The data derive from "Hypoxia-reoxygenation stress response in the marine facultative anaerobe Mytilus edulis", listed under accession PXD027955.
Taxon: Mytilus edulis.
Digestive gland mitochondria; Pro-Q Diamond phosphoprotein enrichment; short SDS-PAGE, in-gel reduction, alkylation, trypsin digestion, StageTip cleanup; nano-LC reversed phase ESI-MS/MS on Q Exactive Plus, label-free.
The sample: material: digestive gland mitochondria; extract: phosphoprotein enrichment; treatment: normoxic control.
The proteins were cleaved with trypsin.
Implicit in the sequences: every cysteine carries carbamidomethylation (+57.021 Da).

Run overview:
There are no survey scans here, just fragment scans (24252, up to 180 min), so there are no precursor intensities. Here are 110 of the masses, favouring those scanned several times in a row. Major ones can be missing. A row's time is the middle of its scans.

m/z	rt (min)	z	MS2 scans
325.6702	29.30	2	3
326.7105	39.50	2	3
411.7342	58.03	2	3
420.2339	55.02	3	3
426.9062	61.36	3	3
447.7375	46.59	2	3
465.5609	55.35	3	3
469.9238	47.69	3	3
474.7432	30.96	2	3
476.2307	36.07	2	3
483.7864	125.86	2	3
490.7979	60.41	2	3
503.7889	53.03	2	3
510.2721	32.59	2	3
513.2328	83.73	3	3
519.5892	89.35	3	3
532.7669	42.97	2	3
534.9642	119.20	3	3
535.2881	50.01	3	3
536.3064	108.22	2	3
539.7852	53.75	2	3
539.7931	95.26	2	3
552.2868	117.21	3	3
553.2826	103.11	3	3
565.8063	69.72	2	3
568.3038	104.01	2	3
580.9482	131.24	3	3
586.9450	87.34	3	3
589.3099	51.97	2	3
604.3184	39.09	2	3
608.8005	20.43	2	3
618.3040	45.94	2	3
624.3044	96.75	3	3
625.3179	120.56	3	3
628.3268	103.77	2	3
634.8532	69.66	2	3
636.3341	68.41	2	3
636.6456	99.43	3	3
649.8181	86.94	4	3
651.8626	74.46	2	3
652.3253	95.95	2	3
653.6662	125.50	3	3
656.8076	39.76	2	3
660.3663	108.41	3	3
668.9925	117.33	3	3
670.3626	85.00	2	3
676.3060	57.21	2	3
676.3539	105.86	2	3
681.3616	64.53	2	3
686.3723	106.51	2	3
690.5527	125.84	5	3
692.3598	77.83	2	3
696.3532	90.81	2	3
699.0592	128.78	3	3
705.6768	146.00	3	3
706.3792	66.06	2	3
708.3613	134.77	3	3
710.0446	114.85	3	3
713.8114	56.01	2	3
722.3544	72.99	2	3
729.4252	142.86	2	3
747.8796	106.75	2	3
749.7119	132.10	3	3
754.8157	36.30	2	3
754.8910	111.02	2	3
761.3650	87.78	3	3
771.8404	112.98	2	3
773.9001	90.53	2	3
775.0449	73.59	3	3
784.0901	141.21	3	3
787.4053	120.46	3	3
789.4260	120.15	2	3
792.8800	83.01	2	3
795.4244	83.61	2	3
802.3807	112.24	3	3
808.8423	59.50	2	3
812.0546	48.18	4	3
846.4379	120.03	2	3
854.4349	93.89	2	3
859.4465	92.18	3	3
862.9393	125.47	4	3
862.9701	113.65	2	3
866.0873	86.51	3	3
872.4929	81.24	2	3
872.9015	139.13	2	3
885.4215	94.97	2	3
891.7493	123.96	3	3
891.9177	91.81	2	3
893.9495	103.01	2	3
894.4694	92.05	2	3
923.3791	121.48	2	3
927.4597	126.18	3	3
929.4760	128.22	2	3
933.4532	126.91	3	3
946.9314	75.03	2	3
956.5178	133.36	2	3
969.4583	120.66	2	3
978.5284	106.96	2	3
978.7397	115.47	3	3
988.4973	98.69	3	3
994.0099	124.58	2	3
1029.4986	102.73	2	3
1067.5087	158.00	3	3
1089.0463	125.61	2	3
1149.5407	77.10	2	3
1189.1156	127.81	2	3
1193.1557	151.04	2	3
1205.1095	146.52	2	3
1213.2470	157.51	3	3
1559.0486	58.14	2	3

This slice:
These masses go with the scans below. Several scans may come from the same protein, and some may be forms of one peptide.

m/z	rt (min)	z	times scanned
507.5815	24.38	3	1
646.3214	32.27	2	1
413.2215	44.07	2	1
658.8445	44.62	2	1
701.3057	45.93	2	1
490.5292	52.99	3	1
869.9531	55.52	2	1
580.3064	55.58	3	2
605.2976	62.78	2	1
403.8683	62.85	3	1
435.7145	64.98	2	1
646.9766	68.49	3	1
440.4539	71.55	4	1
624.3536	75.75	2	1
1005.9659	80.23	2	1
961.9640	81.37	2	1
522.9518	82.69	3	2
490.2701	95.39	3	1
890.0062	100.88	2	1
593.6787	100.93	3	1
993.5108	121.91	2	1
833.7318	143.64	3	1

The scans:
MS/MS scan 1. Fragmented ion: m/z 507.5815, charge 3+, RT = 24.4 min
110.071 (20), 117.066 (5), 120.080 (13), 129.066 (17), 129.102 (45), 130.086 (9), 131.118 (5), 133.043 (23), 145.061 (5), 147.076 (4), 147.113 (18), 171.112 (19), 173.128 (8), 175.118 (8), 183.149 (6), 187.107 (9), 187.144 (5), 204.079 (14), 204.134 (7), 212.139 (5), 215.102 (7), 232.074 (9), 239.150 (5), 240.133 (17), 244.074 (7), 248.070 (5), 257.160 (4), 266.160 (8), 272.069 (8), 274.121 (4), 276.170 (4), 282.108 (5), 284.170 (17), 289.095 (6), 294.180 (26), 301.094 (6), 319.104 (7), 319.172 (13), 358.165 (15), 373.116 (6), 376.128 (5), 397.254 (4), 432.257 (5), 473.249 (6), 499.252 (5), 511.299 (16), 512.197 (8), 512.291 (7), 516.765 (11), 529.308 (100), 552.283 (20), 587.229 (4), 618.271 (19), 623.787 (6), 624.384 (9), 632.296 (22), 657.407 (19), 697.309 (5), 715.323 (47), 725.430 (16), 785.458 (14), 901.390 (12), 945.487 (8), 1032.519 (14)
Putative IDs: {"GSLCASCQKPISGR": "high, 99%"}
Assigned peaks:
ion	m/z
y1	175.12
y3	319.17
y4	432.26
y5	529.31
y6	657.41
y7	785.46
y8	945.49
y8^2	473.25
y9	1032.52
y9^2	516.77
y10^2	552.28
y11^2	632.30
b2	145.06
y5-H2O	511.30
y11-NH3^2	623.79
b3-H2O	240.13
a2	117.07
int(CAS-H2O)	301.09
int(CAS)	319.10
int(SCQ)	376.13
Imm-C(cam)	133.04

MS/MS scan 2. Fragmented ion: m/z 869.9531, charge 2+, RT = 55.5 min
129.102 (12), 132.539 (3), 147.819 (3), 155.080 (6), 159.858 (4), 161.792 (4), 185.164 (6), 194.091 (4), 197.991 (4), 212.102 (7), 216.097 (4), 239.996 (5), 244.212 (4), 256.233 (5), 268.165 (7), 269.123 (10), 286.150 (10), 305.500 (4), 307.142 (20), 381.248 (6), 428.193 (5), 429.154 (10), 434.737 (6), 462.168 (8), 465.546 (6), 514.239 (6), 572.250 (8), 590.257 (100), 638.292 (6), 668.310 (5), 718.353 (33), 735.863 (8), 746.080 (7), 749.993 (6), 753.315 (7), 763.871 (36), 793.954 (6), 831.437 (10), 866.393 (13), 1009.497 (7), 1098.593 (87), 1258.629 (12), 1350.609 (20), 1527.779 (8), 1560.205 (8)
Putative IDs: {"LVGPNCPGIIKPGECK": "fairly high, 90%"}
Assigned peaks:
ion	m/z
y2	307.14
y5	590.26
y6	718.35
y7	831.44
y10	1098.59
y11	1258.63
y14^2	763.87
y1-H2O	129.10
y5-H2O	572.25
a2	185.16
int(GP)	155.08
int(PN)	212.10
int(PGI)	268.17
int(GPN)	269.12
int(PGII)	381.25
int(CPGI)	428.19
int(GPNC)	429.15

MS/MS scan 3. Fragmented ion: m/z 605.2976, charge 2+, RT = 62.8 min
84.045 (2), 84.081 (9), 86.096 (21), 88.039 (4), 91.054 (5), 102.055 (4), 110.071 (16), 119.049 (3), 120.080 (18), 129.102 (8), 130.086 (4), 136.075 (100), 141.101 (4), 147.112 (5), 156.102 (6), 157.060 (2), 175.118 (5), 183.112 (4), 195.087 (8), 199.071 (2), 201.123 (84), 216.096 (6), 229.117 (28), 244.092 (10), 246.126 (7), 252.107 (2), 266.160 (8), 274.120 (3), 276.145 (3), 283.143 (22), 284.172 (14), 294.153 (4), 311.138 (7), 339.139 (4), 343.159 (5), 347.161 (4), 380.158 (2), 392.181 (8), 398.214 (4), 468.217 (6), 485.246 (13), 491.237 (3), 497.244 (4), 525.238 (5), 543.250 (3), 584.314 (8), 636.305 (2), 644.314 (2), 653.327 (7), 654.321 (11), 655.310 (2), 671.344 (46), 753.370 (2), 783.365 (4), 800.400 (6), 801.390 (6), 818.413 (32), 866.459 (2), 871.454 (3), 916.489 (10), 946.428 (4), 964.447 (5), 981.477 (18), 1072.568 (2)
Putative IDs: {"DIYFSVSNHK": "high, 99%"}
Assigned peaks:
ion	m/z
y1	147.11
y2	284.17
y3	398.21
y4	485.25
y5	584.31
y6	671.34
y7	818.41
y8	981.48
y8^2	491.24
b2	229.12
b3	392.18
y1-H2O	129.10
y1-NH3	130.09
y2-H2O	266.16
y4-NH3	468.22
y6-NH3	654.32
y7-H2O	800.40
y7-NH3	801.39
y8-NH3	964.45
a1	88.04
a2	201.12
int(NH)	252.11
int(YF-CO)	283.14
int(YF)	311.14
int(SNH)	339.14
Imm-K-NH3	84.08
Imm-L/I	86.10
Imm-H	110.07
Imm-F	120.08
Imm-Y	136.08

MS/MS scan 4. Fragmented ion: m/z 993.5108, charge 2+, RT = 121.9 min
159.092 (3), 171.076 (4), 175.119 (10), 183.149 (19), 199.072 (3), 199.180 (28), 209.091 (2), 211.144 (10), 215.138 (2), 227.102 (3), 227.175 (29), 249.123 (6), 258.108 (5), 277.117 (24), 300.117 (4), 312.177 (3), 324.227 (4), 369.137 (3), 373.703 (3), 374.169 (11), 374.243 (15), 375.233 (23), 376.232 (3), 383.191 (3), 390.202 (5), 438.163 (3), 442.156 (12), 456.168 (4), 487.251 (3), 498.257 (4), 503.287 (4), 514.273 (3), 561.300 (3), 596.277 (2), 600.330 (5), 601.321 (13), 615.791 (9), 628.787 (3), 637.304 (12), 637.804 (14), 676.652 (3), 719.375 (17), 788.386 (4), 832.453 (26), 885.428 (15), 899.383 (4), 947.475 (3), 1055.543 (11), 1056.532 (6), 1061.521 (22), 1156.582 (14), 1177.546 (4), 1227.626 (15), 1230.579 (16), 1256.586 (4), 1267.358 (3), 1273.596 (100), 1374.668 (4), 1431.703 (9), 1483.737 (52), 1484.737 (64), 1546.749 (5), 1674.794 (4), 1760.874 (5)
Putative IDs: {"LIFEPIPDNDLGTADSLR": "high, 99%"}
Assigned peaks:
ion	m/z
y1	175.12
y3	375.23
y5	561.30
y7	719.38
y8	832.45
y9	947.48
y10	1061.52
y12	1273.60
y12^2	637.30
y14	1483.74
b2	227.18
b3	374.24
b4	503.29
y12-NH3	1256.59
y12-NH3^2	628.79
a2	199.18
int(PI-CO)	183.15
int(EP-H2O)	209.09
int(PI)	211.14
int(EP)	227.10
int(FE-CO)	249.12
int(FE)	277.12
int(FEP)	374.17
int(IFE)	390.20
int(PDND)	442.16
int(IFEP)	487.25
y12^2+i	637.80
y14+i	1484.74

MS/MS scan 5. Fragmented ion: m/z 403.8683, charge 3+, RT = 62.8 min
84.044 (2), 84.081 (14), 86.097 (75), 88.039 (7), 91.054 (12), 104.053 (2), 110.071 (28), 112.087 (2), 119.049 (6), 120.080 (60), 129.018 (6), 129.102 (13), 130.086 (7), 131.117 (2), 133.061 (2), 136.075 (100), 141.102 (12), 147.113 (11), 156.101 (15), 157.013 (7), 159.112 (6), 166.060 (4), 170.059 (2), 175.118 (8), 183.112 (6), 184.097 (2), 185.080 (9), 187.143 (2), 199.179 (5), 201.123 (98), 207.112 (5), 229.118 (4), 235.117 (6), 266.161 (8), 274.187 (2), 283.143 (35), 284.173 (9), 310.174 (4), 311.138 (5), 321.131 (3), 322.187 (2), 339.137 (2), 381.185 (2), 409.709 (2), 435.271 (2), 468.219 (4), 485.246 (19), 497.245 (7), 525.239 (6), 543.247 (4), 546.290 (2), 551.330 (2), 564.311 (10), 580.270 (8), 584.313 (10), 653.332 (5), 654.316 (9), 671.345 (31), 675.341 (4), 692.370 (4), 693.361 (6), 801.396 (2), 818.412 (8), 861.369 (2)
Same neutral mass as scan 3, in a different charge state and at about the same time. Recurring here: that scan's b2, y1, y2, y4, y5, y6 and y7.
Putative IDs: {"DIYFSVSNHK": "high, 99%"}
Assigned peaks:
ion	m/z
y1	147.11
y2	284.17
y4	485.25
y5	584.31
y6	671.35
y7	818.41
y7^2	409.71
b2	229.12
y1-H2O	129.10
y1-NH3	130.09
y2-H2O	266.16
y3-NH3	381.19
y4-NH3	468.22
y6-H2O	653.33
y6-NH3	654.32
a1	88.04
a2	201.12
int(YF-CO)	283.14
int(YF)	311.14
Imm-K-NH3	84.08
Imm-L/I	86.10
Imm-H	110.07
Imm-F	120.08
Imm-Y	136.08

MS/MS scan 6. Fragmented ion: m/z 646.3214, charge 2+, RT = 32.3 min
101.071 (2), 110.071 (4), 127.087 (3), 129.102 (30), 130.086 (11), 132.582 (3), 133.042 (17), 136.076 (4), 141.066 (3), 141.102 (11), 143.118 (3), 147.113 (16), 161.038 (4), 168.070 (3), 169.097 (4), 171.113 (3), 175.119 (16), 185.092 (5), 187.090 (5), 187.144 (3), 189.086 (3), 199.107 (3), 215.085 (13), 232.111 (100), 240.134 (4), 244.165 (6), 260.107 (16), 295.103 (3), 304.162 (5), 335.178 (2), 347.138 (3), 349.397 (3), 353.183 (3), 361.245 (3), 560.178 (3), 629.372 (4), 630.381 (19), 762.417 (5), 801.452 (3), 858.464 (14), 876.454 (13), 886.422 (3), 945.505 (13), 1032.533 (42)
Putative IDs: {"CVSSGGNPTATLK": "high, 99%"}
Assigned peaks:
ion	m/z
y1	147.11
y3	361.25
y6	630.38
y8	801.45
y9	858.46
y10	945.51
y11	1032.53
b2	260.11
b3	347.14
y1-H2O	129.10
y1-NH3	130.09
a1	133.04
a2	232.11
int(PT-CO)	171.11
int(PT)	199.11

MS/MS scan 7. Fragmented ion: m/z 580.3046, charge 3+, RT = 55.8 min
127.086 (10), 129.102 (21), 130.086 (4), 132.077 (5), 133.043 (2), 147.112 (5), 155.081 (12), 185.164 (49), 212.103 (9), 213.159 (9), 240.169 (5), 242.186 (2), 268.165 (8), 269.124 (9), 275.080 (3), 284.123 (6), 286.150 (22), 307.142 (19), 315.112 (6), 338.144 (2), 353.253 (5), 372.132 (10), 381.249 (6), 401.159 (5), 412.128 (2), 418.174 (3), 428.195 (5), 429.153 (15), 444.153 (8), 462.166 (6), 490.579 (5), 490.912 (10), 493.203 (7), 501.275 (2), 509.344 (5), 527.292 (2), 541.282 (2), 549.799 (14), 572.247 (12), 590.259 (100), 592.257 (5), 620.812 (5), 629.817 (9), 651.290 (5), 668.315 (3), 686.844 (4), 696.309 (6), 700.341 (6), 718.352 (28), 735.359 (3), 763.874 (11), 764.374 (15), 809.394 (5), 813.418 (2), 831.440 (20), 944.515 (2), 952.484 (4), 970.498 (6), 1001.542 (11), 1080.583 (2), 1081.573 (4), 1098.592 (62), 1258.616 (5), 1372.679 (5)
Same neutral mass as scan 2, at another charge and at about the same time. Shared peaks include that scan's y2, y5, y6, y7, y10, y11 and y14^2.
Putative IDs: {"LVGPNCPGIIKPGECK": "high, 99%"}
Assigned peaks:
ion	m/z
y1	147.11
y2	307.14
y4	493.20
y5	590.26
y6	718.35
y7	831.44
y8	944.52
y9	1001.54
y9^2	501.28
y10	1098.59
y10^2	549.80
y11	1258.62
y11^2	629.82
y12	1372.68
y12^2	686.84
y13^2	735.36
y13^3	490.58
y14^2	763.87
y15^2	813.42
b2	213.16
y1-H2O	129.10
y1-NH3	130.09
y3-H2O	418.17
y5-H2O	572.25
y6-H2O	700.34
y10-H2O	1080.58
y10-NH3	1081.57
y10-NH3^2	541.28
y11-H2O^2	620.81
a2	185.16
a3	242.19
int(GP-CO)	127.09
int(GP)	155.08
int(PN)	212.10
int(PGI)	268.17
int(GPN)	269.12
int(NC)	275.08
int(PGE)	284.12
int(CPG)	315.11
int(PNC)	372.13
int(PGII)	381.25
int(CPGI)	428.20
int(GPNC)	429.15
int(PGEC)	444.15
int(PGIIK)	509.34
Imm-C(cam)	133.04
y14^2+i	764.37

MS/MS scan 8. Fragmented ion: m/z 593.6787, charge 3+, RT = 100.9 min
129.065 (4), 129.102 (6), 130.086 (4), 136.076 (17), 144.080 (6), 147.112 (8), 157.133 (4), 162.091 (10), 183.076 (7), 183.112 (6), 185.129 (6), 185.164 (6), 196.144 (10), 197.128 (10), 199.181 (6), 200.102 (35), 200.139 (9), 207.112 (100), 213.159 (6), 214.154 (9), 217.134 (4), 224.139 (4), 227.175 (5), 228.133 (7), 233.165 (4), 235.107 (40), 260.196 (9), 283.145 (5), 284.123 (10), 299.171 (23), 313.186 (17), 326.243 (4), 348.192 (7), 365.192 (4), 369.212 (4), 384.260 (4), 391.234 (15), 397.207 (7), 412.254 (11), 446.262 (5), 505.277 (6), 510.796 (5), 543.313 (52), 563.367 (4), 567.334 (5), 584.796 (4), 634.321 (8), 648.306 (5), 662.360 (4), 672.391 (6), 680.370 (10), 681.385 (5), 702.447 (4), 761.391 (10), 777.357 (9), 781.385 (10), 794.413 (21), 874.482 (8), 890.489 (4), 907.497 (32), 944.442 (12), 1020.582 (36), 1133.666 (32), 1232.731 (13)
Putative IDs: {"SFIAQVIILNHPGEIK": "high, 99%"}
Assigned peaks:
ion	m/z
y1	147.11
y2	260.20
y4	446.26
y5	543.31
y6	680.37
y7	794.41
y8	907.50
y9	1020.58
y9^2	510.80
y10	1133.67
y10^2	567.33
y11	1232.73
b2	235.11
b3	348.19
y1-H2O	129.10
y1-NH3	130.09
y6-H2O	662.36
y12-NH3^2	672.39
a2	207.11
int(IA-CO)	157.13
int(IA)	185.13
int(VI-CO)	185.16
int(II-CO)	199.18
int(AQ)	200.10
int(QV-CO)	200.14
int(VI)	213.16
int(II)	227.18
int(QV)	228.13
int(PGE)	284.12
int(AQV)	299.17
int(IAQ)	313.19
int(VII)	326.24
int(LNH)	365.19
int(PGEI)	397.21
int(IAQV)	412.25

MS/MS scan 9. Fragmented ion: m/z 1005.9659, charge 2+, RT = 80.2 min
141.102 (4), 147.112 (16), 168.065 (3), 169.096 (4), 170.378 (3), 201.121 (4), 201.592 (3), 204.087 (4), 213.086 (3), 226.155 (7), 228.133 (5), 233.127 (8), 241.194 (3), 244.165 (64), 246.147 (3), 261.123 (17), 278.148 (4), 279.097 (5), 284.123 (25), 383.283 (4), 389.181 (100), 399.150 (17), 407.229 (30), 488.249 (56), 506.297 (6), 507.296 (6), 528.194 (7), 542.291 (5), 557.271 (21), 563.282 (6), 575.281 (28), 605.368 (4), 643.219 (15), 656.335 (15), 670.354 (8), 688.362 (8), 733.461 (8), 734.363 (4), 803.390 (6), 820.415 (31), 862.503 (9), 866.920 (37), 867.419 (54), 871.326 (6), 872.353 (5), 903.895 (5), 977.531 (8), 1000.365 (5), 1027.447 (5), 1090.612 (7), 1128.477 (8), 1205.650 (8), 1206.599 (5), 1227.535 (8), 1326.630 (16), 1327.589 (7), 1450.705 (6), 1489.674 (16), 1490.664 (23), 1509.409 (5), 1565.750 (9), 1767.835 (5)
Putative IDs: {"YDPADDEDLDEKVVYPK": "high, 99%"}
Assigned peaks:
ion	m/z
y1	147.11
y2	244.17
y3	407.23
y4	506.30
y5	605.37
y6	733.46
y7	862.50
y8	977.53
y9	1090.61
y10	1205.65
y15^2	866.92
b2	279.10
y2-H2O	226.16
int(DPA)	284.12
int(DPAD)	399.15
int(PADDE)	528.19
int(PADDED)	643.22
y15^2+i	867.42

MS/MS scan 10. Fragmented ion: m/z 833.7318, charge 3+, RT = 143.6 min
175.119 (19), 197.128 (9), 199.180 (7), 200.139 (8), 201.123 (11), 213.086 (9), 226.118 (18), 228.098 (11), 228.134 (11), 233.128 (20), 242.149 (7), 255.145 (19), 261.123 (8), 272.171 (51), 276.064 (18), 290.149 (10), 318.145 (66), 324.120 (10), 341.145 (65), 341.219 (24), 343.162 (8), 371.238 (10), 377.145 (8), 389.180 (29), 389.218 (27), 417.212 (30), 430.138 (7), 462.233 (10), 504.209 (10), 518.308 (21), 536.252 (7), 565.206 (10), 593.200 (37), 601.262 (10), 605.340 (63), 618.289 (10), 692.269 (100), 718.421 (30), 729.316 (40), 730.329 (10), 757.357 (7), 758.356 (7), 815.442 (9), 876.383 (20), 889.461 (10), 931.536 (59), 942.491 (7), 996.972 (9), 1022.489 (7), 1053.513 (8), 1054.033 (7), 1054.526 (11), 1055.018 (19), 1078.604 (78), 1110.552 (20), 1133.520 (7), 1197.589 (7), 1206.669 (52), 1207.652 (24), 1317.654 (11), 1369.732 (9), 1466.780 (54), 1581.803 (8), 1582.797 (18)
Putative IDs: {"CDPGYVPQDPYQFVNLSFVPR at M+1": "high, 98%"}
Assigned peaks:
ion	m/z
y1	175.12
y2	272.17
y3	371.24
y4	518.31
y5	605.34
y6	718.42
y8	931.54
y9	1078.60
y10	1206.67
y11	1369.73
y12	1466.78
y13	1581.80
b2	276.06
b4	430.14
b5	593.20
b6	692.27
y2-NH3	255.15
y7-NH3	815.44
y18-H2O^2	1054.53
y18-NH3^2	1055.02
a5	565.21
int(VP)	197.13
int(NL-CO)	200.14
int(LS)	201.12
int(DP)	213.09
int(PQ)	226.12
int(NL)	228.13
int(PY-CO)	233.13
int(PY)	261.12
int(PGY)	318.15
int(PQD)	341.15
int(PYQ)	389.18
int(PGYV)	417.21
int(NLSF)	462.23
int(QDPY)	504.21
int(PYQF)	536.25
int(PQDPY)	601.26
int(PQDPYQ)	729.32
y13+i	1582.80

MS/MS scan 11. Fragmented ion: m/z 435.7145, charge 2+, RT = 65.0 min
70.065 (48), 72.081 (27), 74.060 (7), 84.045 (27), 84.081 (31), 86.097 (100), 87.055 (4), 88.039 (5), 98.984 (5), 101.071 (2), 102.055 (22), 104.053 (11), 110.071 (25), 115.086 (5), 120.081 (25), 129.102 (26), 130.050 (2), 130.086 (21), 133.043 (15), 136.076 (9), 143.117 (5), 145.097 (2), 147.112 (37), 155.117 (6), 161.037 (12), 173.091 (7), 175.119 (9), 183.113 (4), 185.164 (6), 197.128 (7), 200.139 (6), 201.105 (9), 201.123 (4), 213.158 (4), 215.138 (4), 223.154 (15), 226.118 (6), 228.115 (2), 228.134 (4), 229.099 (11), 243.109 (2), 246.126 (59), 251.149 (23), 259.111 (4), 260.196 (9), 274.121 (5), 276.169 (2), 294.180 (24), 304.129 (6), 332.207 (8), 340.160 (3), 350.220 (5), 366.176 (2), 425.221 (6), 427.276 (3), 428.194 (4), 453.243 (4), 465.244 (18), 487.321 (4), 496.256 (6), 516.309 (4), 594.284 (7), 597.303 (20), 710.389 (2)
Putative IDs: {"CITAMFK": "high, 99%"}
Assigned peaks:
ion	m/z
y1	147.11
y2	294.18
y3	425.22
y4	496.26
y5	597.30
y6	710.39
b2	274.12
y1-H2O	129.10
y1-NH3	130.09
y2-H2O	276.17
b4-H2O	428.19
a1	133.04
a2	246.13
int(TA-CO)	145.10
int(TA)	173.09
int(IT-H2O)	197.13
int(IT)	215.14
int(TAM)	304.13
Imm-T	74.06
Imm-K-NH3	84.08
Imm-L/I	86.10
Imm-M	104.05
Imm-F	120.08
Another precursor seems to contribute: HLVDEPQNLIK, 3+, precursor 435.91. Ions: b2 251.15, y2 260.20, b3 350.22, b4 465.24, y4 487.32, b5 594.28

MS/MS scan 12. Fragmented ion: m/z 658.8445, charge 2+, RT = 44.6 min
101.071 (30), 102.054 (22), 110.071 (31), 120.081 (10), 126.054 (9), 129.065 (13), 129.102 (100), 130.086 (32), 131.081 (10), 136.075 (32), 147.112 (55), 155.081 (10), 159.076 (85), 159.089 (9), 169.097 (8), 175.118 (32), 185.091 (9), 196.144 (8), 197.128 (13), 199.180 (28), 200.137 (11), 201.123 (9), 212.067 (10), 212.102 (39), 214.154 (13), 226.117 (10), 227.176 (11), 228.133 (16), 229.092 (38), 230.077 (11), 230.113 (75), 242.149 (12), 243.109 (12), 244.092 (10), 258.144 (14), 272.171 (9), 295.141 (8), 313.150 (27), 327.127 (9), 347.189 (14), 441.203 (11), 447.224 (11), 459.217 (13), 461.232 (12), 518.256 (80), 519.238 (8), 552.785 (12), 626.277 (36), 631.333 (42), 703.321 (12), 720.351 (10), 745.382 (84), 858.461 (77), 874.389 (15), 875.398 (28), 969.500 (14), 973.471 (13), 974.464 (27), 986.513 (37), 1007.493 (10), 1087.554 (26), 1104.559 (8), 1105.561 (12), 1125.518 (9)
Putative IDs: {"TGATQINIGNAEK": "high, 99%"}
Assigned peaks:
ion	m/z
y1	147.11
y3	347.19
y4	461.23
y5	518.26
y6	631.33
y7	745.38
y8	858.46
y9	986.51
y10	1087.55
b2	159.08
b3	230.11
b5	459.22
y1-H2O	129.10
y1-NH3	130.09
y2-H2O	258.14
y9-NH3	969.50
b3-H2O	212.10
b4-H2O	313.15
b5-H2O	441.20
a2	131.08
int(GA)	129.07
int(IN-CO)	200.14
int(QI-CO)	214.15
int(IN)	228.13
int(QI)	242.15
int(GNA)	243.11
Imm-Q	101.07
Imm-E	102.05

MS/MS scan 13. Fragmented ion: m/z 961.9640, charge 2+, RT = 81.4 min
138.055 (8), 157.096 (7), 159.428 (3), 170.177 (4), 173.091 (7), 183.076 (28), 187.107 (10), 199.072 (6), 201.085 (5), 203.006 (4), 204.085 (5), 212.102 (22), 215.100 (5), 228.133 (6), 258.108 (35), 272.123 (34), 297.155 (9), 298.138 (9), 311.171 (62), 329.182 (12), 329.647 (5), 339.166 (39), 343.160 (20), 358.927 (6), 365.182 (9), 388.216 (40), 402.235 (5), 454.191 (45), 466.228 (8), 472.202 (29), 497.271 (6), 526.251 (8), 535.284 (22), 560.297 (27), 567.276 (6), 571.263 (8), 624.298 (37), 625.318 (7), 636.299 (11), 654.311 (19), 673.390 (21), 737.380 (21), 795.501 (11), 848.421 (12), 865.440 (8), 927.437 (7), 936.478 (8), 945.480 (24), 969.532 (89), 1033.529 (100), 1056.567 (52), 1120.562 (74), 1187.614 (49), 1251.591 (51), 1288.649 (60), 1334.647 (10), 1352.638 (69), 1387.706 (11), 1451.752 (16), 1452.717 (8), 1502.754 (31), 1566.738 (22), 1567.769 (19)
Putative IDs: {"EAGVDVTMSPAQLGTTM[Oxidation]AK": "high, 99%"}
Assigned peaks:
ion	m/z
y3	365.18
y4	466.23
y5	567.28
y6	624.30
y7	737.38
y8	865.44
y9	936.48
y10	1033.53
y11	1120.56
y12	1251.59
y13	1352.64
y15	1566.74
b2	201.09
b3	258.11
b5	472.20
b6	571.26
y6-CH4SO	560.30
y8-NH3	848.42
y10-CH4SO	969.53
y11-CH4SO	1056.57
y13-CH4SO	1288.65
y13-H2O	1334.65
y14-CH4SO	1387.71
b2-H2O	183.08
b4-H2O	339.17
b5-H2O	454.19
b7-H2O	654.31
a2	173.09
int(GV)	157.10
int(VD-CO)	187.11
int(VD)	215.10
int(AGV)	228.13
int(GVD)	272.12
int(PAQ)	297.16
int(AGVD)	343.16

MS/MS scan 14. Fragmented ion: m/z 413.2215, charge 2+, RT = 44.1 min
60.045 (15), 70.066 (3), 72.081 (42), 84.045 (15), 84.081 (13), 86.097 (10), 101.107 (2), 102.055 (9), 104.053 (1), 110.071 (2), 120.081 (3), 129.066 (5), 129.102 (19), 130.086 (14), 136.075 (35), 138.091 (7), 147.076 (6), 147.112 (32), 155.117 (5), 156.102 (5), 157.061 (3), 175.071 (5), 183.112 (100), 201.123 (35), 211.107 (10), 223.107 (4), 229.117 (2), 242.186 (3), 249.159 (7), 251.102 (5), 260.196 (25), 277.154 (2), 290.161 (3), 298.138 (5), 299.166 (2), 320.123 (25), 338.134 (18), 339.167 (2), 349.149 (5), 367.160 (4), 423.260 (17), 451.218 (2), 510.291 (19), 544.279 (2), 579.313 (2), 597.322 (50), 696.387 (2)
Putative IDs: {"EVSSYLK": "fairly high, 95%"}
Assigned peaks:
ion	m/z
y1	147.11
y2	260.20
y3	423.26
y4	510.29
y5	597.32
y5^2	299.17
y6	696.39
b2	229.12
y1-H2O	129.10
y1-NH3	130.09
y2-H2O	242.19
y5-H2O	579.31
y5-H2O^2	290.16
b2-H2O	211.11
b3-H2O	298.14
a1	102.06
a2	201.12
int(SS-CO)	147.08
int(SS-H2O)	157.06
int(SS)	175.07
int(SY-CO)	223.11
int(YL-CO)	249.16
int(SY)	251.10
int(YL)	277.15
int(SSY-H2O)	320.12
int(SSY)	338.13
int(SSYL)	451.22
Imm-S	60.05
Imm-V	72.08
Imm-E-H2O	84.05
Imm-K-NH3	84.08
Imm-L/I	86.10
Imm-K	101.11
Imm-Y	136.08

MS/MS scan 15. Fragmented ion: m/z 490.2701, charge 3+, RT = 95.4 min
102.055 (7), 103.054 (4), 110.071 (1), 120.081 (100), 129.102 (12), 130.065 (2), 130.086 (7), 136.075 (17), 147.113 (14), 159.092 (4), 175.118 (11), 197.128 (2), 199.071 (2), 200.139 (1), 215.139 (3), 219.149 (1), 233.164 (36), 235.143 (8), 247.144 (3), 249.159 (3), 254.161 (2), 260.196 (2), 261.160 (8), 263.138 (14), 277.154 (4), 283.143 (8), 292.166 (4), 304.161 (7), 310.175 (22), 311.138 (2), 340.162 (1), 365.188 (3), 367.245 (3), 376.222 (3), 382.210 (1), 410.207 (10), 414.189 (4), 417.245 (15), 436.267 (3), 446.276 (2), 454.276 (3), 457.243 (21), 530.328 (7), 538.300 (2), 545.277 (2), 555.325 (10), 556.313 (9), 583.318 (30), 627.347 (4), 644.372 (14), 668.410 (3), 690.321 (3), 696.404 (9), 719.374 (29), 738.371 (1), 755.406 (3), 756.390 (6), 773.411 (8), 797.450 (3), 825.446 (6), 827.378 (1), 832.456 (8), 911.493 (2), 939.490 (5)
Putative IDs: {"RPLSEIENLLER": "fairly high, 90%"}
Assigned peaks:
ion	m/z
y1	175.12
y2	304.16
y3	417.25
y4	530.33
y5	644.37
y6	773.41
b2	254.16
b3	367.25
b4	454.28
b5	583.32
b5^2	292.17
b6	696.40
b7	825.45
b8	939.49
y5-NH3	627.35
y6-H2O	755.41
y6-NH3	756.39
b4-H2O	436.27
a5	555.33
a6	668.41
a7	797.45
a8	911.49
Imm-E	102.06

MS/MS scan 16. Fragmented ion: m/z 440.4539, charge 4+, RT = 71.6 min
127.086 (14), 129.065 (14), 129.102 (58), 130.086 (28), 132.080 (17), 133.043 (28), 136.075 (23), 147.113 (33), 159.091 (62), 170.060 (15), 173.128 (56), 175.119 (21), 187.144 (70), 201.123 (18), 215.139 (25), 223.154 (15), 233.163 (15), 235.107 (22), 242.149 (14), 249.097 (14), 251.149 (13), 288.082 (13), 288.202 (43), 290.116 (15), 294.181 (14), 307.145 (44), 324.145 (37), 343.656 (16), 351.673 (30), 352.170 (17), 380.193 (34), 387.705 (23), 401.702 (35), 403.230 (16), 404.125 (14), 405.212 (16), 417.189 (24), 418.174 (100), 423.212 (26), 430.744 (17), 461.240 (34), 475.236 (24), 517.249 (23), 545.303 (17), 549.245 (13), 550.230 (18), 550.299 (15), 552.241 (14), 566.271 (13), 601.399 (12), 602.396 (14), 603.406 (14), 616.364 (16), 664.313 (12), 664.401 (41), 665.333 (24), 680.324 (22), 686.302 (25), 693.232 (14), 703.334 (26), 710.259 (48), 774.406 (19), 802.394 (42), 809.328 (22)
Putative IDs: {"VWHIEHFVCDQCK at M+1": "high, 99%"}
Assigned peaks:
ion	m/z
y1	147.11
y2	307.15
y4	550.23
y5	710.26
y6	809.33
b3	423.21
b5	665.33
b6	802.39
b6^2	401.70
b7^2	475.24
y1-H2O	129.10
y1-NH3	130.09
y2-NH3	290.12
y3-H2O	417.19
y3-NH3	418.17
y5-NH3	693.23
a6	774.41
int(HIE)	380.19
int(CDQ)	404.13
int(HIEH)	517.25
int(WHIE)	566.27
Imm-C(cam)	133.04
Imm-W	159.09

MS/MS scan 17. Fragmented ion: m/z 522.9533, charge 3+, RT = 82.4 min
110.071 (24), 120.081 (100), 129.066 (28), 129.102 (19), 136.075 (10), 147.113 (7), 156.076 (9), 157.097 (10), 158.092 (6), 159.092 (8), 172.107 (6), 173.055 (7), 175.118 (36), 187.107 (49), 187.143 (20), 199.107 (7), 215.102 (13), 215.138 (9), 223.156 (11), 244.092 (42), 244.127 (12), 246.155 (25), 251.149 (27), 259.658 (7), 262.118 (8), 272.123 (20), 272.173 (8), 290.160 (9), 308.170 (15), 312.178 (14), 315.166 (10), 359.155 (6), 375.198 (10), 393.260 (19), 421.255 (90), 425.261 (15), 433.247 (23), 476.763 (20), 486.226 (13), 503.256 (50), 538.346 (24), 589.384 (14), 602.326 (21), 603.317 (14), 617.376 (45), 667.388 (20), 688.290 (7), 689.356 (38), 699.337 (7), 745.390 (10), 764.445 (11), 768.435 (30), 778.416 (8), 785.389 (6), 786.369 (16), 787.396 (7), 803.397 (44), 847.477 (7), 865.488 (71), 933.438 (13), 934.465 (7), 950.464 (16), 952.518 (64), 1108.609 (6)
Putative IDs: {"HLGLPVFNSVQEAR": "high, 99%"}
Assigned peaks:
ion	m/z
y1	175.12
y2	246.16
y3	375.20
y4	503.26
y5	602.33
y6	689.36
y7	803.40
y8	950.46
b2	251.15
b3	308.17
b4	421.26
b5^2	259.66
b6	617.38
b7	764.45
y1-NH3	158.09
y4-NH3	486.23
y7-H2O	785.39
y7-NH3	786.37
y8-NH3	933.44
b3-H2O	290.16
a2	223.16
a4	393.26
a6	589.38
int(SV)	187.11
int(FN)	262.12
int(SVQ)	315.17
Imm-H	110.07
Imm-F	120.08

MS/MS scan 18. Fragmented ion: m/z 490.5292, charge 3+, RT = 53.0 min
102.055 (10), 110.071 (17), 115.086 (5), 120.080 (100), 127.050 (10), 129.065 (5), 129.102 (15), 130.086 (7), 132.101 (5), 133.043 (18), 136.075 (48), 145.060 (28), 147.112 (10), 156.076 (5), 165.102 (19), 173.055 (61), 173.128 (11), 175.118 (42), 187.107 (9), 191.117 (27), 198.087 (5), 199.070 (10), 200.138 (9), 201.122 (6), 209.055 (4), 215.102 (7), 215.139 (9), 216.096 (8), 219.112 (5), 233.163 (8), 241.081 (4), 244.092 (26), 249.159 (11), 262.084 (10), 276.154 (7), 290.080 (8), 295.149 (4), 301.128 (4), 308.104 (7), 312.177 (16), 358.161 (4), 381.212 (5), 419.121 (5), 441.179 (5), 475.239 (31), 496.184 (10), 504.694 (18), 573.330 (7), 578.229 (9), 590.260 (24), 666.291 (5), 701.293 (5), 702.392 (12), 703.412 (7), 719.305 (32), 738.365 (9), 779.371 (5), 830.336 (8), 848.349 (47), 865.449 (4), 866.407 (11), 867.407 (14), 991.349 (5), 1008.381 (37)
Putative IDs: {"DGAAFCEEDYHR": "high, 99%"}
Assigned peaks:
ion	m/z
y1	175.12
y2	312.18
y3	475.24
y4	590.26
y5	719.31
y6	848.35
y7	1008.38
y7^2	504.69
y8^2	578.23
b2	173.06
b3	244.09
y2-NH3	295.15
y5-H2O	701.29
y6-H2O	830.34
y7-NH3	991.35
y7-NH3^2	496.18
a2	145.06
a3	216.10
int(GA)	129.07
int(AF-CO)	191.12
int(AF)	219.11
int(CE-CO)	262.08
int(CE)	290.08
int(YH)	301.13
int(FC)	308.10
int(CEE)	419.12
Imm-E	102.06
Imm-H	110.07
Imm-F	120.08
Imm-C(cam)	133.04
Imm-Y	136.08

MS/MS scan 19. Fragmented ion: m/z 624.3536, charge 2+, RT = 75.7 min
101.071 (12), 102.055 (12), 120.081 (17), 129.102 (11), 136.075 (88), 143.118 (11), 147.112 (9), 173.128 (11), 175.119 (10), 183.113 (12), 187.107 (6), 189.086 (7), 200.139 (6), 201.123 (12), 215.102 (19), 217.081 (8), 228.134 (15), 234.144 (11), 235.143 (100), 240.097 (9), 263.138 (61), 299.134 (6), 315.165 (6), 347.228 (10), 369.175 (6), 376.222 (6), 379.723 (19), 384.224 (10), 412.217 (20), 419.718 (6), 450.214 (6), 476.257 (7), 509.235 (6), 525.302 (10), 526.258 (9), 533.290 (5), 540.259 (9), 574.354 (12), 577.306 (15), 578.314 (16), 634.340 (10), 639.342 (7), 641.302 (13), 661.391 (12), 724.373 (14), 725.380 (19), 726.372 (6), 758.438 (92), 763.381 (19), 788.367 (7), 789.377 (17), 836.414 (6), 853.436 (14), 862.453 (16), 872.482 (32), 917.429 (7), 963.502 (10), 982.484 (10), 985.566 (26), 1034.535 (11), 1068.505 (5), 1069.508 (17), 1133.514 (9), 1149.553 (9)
Putative IDs: {"YVINPSGGLISK": "high, 99%"}
Assigned peaks:
ion	m/z
y1	147.11
y2	234.14
y3	347.23
y6	574.35
y7	661.39
y8	758.44
y8^2	379.72
y9	872.48
y10	985.57
b2	263.14
b3	376.22
y1-H2O	129.10
a2	235.14
int(IS-CO)	173.13
int(IS-H2O)	183.11
int(IN-CO)	200.14
int(IS)	201.12
int(IN)	228.13
int(NPS)	299.13
int(SGGL)	315.17
int(INPS)	412.22
int(PSGGLI)	525.30
Imm-Y	136.08

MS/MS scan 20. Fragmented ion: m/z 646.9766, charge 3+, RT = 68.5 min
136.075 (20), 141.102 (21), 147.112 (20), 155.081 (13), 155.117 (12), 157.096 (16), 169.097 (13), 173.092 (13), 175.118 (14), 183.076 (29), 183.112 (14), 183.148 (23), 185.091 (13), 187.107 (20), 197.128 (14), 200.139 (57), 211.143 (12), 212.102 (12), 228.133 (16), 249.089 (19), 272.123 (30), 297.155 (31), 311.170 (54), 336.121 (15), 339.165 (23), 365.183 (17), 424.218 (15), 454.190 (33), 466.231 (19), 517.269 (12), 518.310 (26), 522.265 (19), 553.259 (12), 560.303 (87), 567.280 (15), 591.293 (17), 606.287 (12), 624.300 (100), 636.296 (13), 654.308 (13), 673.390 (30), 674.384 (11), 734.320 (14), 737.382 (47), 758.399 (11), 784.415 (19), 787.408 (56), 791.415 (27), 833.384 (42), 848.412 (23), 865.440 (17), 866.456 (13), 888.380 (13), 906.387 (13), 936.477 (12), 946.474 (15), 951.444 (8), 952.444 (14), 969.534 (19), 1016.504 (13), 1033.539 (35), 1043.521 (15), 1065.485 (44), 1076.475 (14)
Relative to scan 13, the neutral mass is about 15.99 Da heavier. Recurring here: that scan's y3, y4, y5, y6, y7, y8, y9 and y10.
Putative IDs: {"EAGVDVTM[Oxidation]SPAQLGTTM[Oxidation]AK": "high, 99%"}
Assigned peaks:
ion	m/z
y1	147.11
y3	365.18
y4	466.23
y5	567.28
y6	624.30
y7	737.38
y8	865.44
y9	936.48
y10	1033.54
y10^2	517.27
b9	906.39
y2-H2O	200.14
y6-CH4SO	560.30
y6-H2O	606.29
y7-CH4SO	673.39
y8-NH3	848.41
y8-H2O^2	424.22
y10-CH4SO	969.53
y10-NH3	1016.50
b2-H2O	183.08
b4-H2O	339.17
b5-H2O	454.19
b6-H2O	553.26
b7-H2O	654.31
b9-H2O	888.38
a2	173.09
int(AGV)	228.13
int(GVD)	272.12
int(PAQ)	297.16
int(TM[Oxidation]S)	336.12

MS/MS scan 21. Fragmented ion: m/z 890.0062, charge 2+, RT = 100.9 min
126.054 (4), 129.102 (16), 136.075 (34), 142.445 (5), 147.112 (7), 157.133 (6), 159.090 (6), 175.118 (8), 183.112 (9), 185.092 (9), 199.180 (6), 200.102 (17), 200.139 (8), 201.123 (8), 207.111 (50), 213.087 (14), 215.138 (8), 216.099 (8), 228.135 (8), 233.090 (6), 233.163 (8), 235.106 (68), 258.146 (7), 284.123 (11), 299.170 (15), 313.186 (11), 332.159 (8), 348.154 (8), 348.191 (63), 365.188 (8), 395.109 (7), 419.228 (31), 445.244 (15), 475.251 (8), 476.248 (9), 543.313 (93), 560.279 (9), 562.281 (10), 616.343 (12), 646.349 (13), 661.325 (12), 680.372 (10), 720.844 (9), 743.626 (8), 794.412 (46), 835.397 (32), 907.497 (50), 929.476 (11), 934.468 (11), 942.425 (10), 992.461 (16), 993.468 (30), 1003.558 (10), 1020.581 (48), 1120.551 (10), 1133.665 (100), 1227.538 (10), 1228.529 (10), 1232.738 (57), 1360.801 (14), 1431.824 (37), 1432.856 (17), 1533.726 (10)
Same neutral mass as scan 8, in a different charge state and at about the same time. Recurring here: scan 8's y1, y5, y6, y7, y8, y9, y10 and y11.
Putative IDs: {"SFIAQVIILNHPGEIK": "fairly high, 90%"}
Assigned peaks:
ion	m/z
y1	147.11
y5	543.31
y6	680.37
y7	794.41
y8	907.50
y9	1020.58
y10	1133.67
y11	1232.74
y12	1360.80
y13	1431.82
b2	235.11
b3	348.19
b4	419.23
b6	646.35
y1-H2O	129.10
y8-H2O^2	445.24
y9-NH3	1003.56
a2	207.11
int(AQ)	200.10
int(QV-CO)	200.14
int(QV)	228.14
int(PGE)	284.12
int(AQV)	299.17
int(IAQ)	313.19

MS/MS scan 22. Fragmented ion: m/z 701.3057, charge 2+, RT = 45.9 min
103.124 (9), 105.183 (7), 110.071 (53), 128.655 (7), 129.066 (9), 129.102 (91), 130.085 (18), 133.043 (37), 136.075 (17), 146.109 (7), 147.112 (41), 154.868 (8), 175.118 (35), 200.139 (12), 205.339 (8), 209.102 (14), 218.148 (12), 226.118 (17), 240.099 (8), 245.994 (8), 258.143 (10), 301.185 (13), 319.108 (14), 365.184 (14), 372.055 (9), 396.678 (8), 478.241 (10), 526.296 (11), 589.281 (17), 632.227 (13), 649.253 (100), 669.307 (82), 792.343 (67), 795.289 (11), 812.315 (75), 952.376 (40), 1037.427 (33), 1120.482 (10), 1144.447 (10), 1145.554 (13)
Putative IDs: {"RDDFDYPQM[Oxidation]AK": "high, 99%"}
Assigned peaks:
ion	m/z
y1	147.11
y2	218.15
y3	365.18
b5	649.25
b6	812.32
b8	1037.43
y1-H2O	129.10
y1-NH3	130.09
y2-H2O	200.14
y3-CH4SO	301.19
y5-CH4SO	526.30
b5-NH3	632.23
b6-NH3	795.29
p-CH4SO^2	669.31
Imm-Y	136.08

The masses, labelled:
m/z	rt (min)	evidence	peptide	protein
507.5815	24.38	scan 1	GSLCASCQKPISGR	PXN (A0A8S3R120)
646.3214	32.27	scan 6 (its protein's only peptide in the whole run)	CVSSGGNPTATLK	Ig-like domain-containing protein (A0A8S3VH54) (rests on one peptide)
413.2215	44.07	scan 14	EVSSYLK	Elongation factor 1-alpha (A0A8S3UWW0)
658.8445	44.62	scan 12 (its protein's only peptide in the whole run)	TGATQINIGNAEK	SH3GLB1 (A0A8S3Q6M9) (rests on one peptide)
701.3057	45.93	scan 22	RDDFDYPQM[Oxidation]AK	Sterol carrier protein 2 (A0A8S3TTA5)
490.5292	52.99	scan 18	DGAAFCEEDYHR	PXN (A0A8S3R120)
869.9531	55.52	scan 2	LVGPNCPGIIKPGECK	Succinate--CoA ligase [ADP/GDP-forming] subunit alpha, mitochondrial (A0A8S3R089)
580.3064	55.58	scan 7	LVGPNCPGIIKPGECK	Succinate--CoA ligase [ADP/GDP-forming] subunit alpha, mitochondrial (A0A8S3R089)
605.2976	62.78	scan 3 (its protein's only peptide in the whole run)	DIYFSVSNHK	PDIA3 (A0A8S3RA87) (rests on one peptide)
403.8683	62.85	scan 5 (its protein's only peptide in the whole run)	DIYFSVSNHK	PDIA3 (A0A8S3RA87) (rests on one peptide)
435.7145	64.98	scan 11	CITAMFK	PXN (A0A8S3R120)
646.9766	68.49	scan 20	EAGVDVTM[Oxidation]SPAQLGTTM[Oxidation]AK	Succinate--CoA ligase [ADP/GDP-forming] subunit alpha, mitochondrial (A0A8S3R089)
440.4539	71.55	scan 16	VWHIEHFVCDQCK at M+1	PXN (A0A8S3R120)
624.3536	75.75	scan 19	YVINPSGGLISK	Sterol carrier protein 2 (A0A8S3TTA5)
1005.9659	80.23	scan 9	YDPADDEDLDEKVVYPK	PRKAR (A0A8S3PWV4)
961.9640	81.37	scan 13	EAGVDVTMSPAQLGTTM[Oxidation]AK	Succinate--CoA ligase [ADP/GDP-forming] subunit alpha, mitochondrial (A0A8S3R089)
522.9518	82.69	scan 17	HLGLPVFNSVQEAR	Succinate--CoA ligase [ADP/GDP-forming] subunit alpha, mitochondrial (A0A8S3R089)
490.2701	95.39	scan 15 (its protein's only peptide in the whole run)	RPLSEIENLLER	ATP-dependent Clp protease proteolytic subunit (A0A8S3RL98) (rests on one peptide)
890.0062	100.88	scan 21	SFIAQVIILNHPGEIK	Elongation factor 1-alpha (A0A8S3UWW0)
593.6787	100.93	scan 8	SFIAQVIILNHPGEIK	Elongation factor 1-alpha (A0A8S3UWW0)
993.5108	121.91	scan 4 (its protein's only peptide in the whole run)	LIFEPIPDNDLGTADSLR	Translation initiation factor eIF2B subunit gamma (A0A8S3R8L8) (rests on one peptide)
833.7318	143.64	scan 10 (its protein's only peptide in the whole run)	CDPGYVPQDPYQFVNLSFVPR at M+1	MRPS30 (A0A8S3SB90) (rests on one peptide)

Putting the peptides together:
- Scans 1, 11, 16 and 18: 4 peptides of PXN (MEDL_15330, A0A8S3R120). These scans cover residues 207-219, 231-242 and 363-383 of its 422 residues.
- Scans 2, 7, 13, 17 and 20: 3 peptides of Succinate--CoA ligase [ADP/GDP-forming] subunit alpha, mitochondrial (MEDL_16659, A0A8S3R089). These scans cover residues 75-88, 147-162 and 300-318 of its 325 residues.
- Scans 8, 14 and 21: 2 peptides of Elongation factor 1-alpha (MEDL_59082, A0A8S3UWW0). These scans cover residues 173-179 and 339-354 of its 462 residues.
- Scans 19 and 22: 2 peptides of Sterol carrier protein 2 (MEDL_47350, A0A8S3TTA5). These scans cover residues 30-40 and 341-352 of its 540 residues.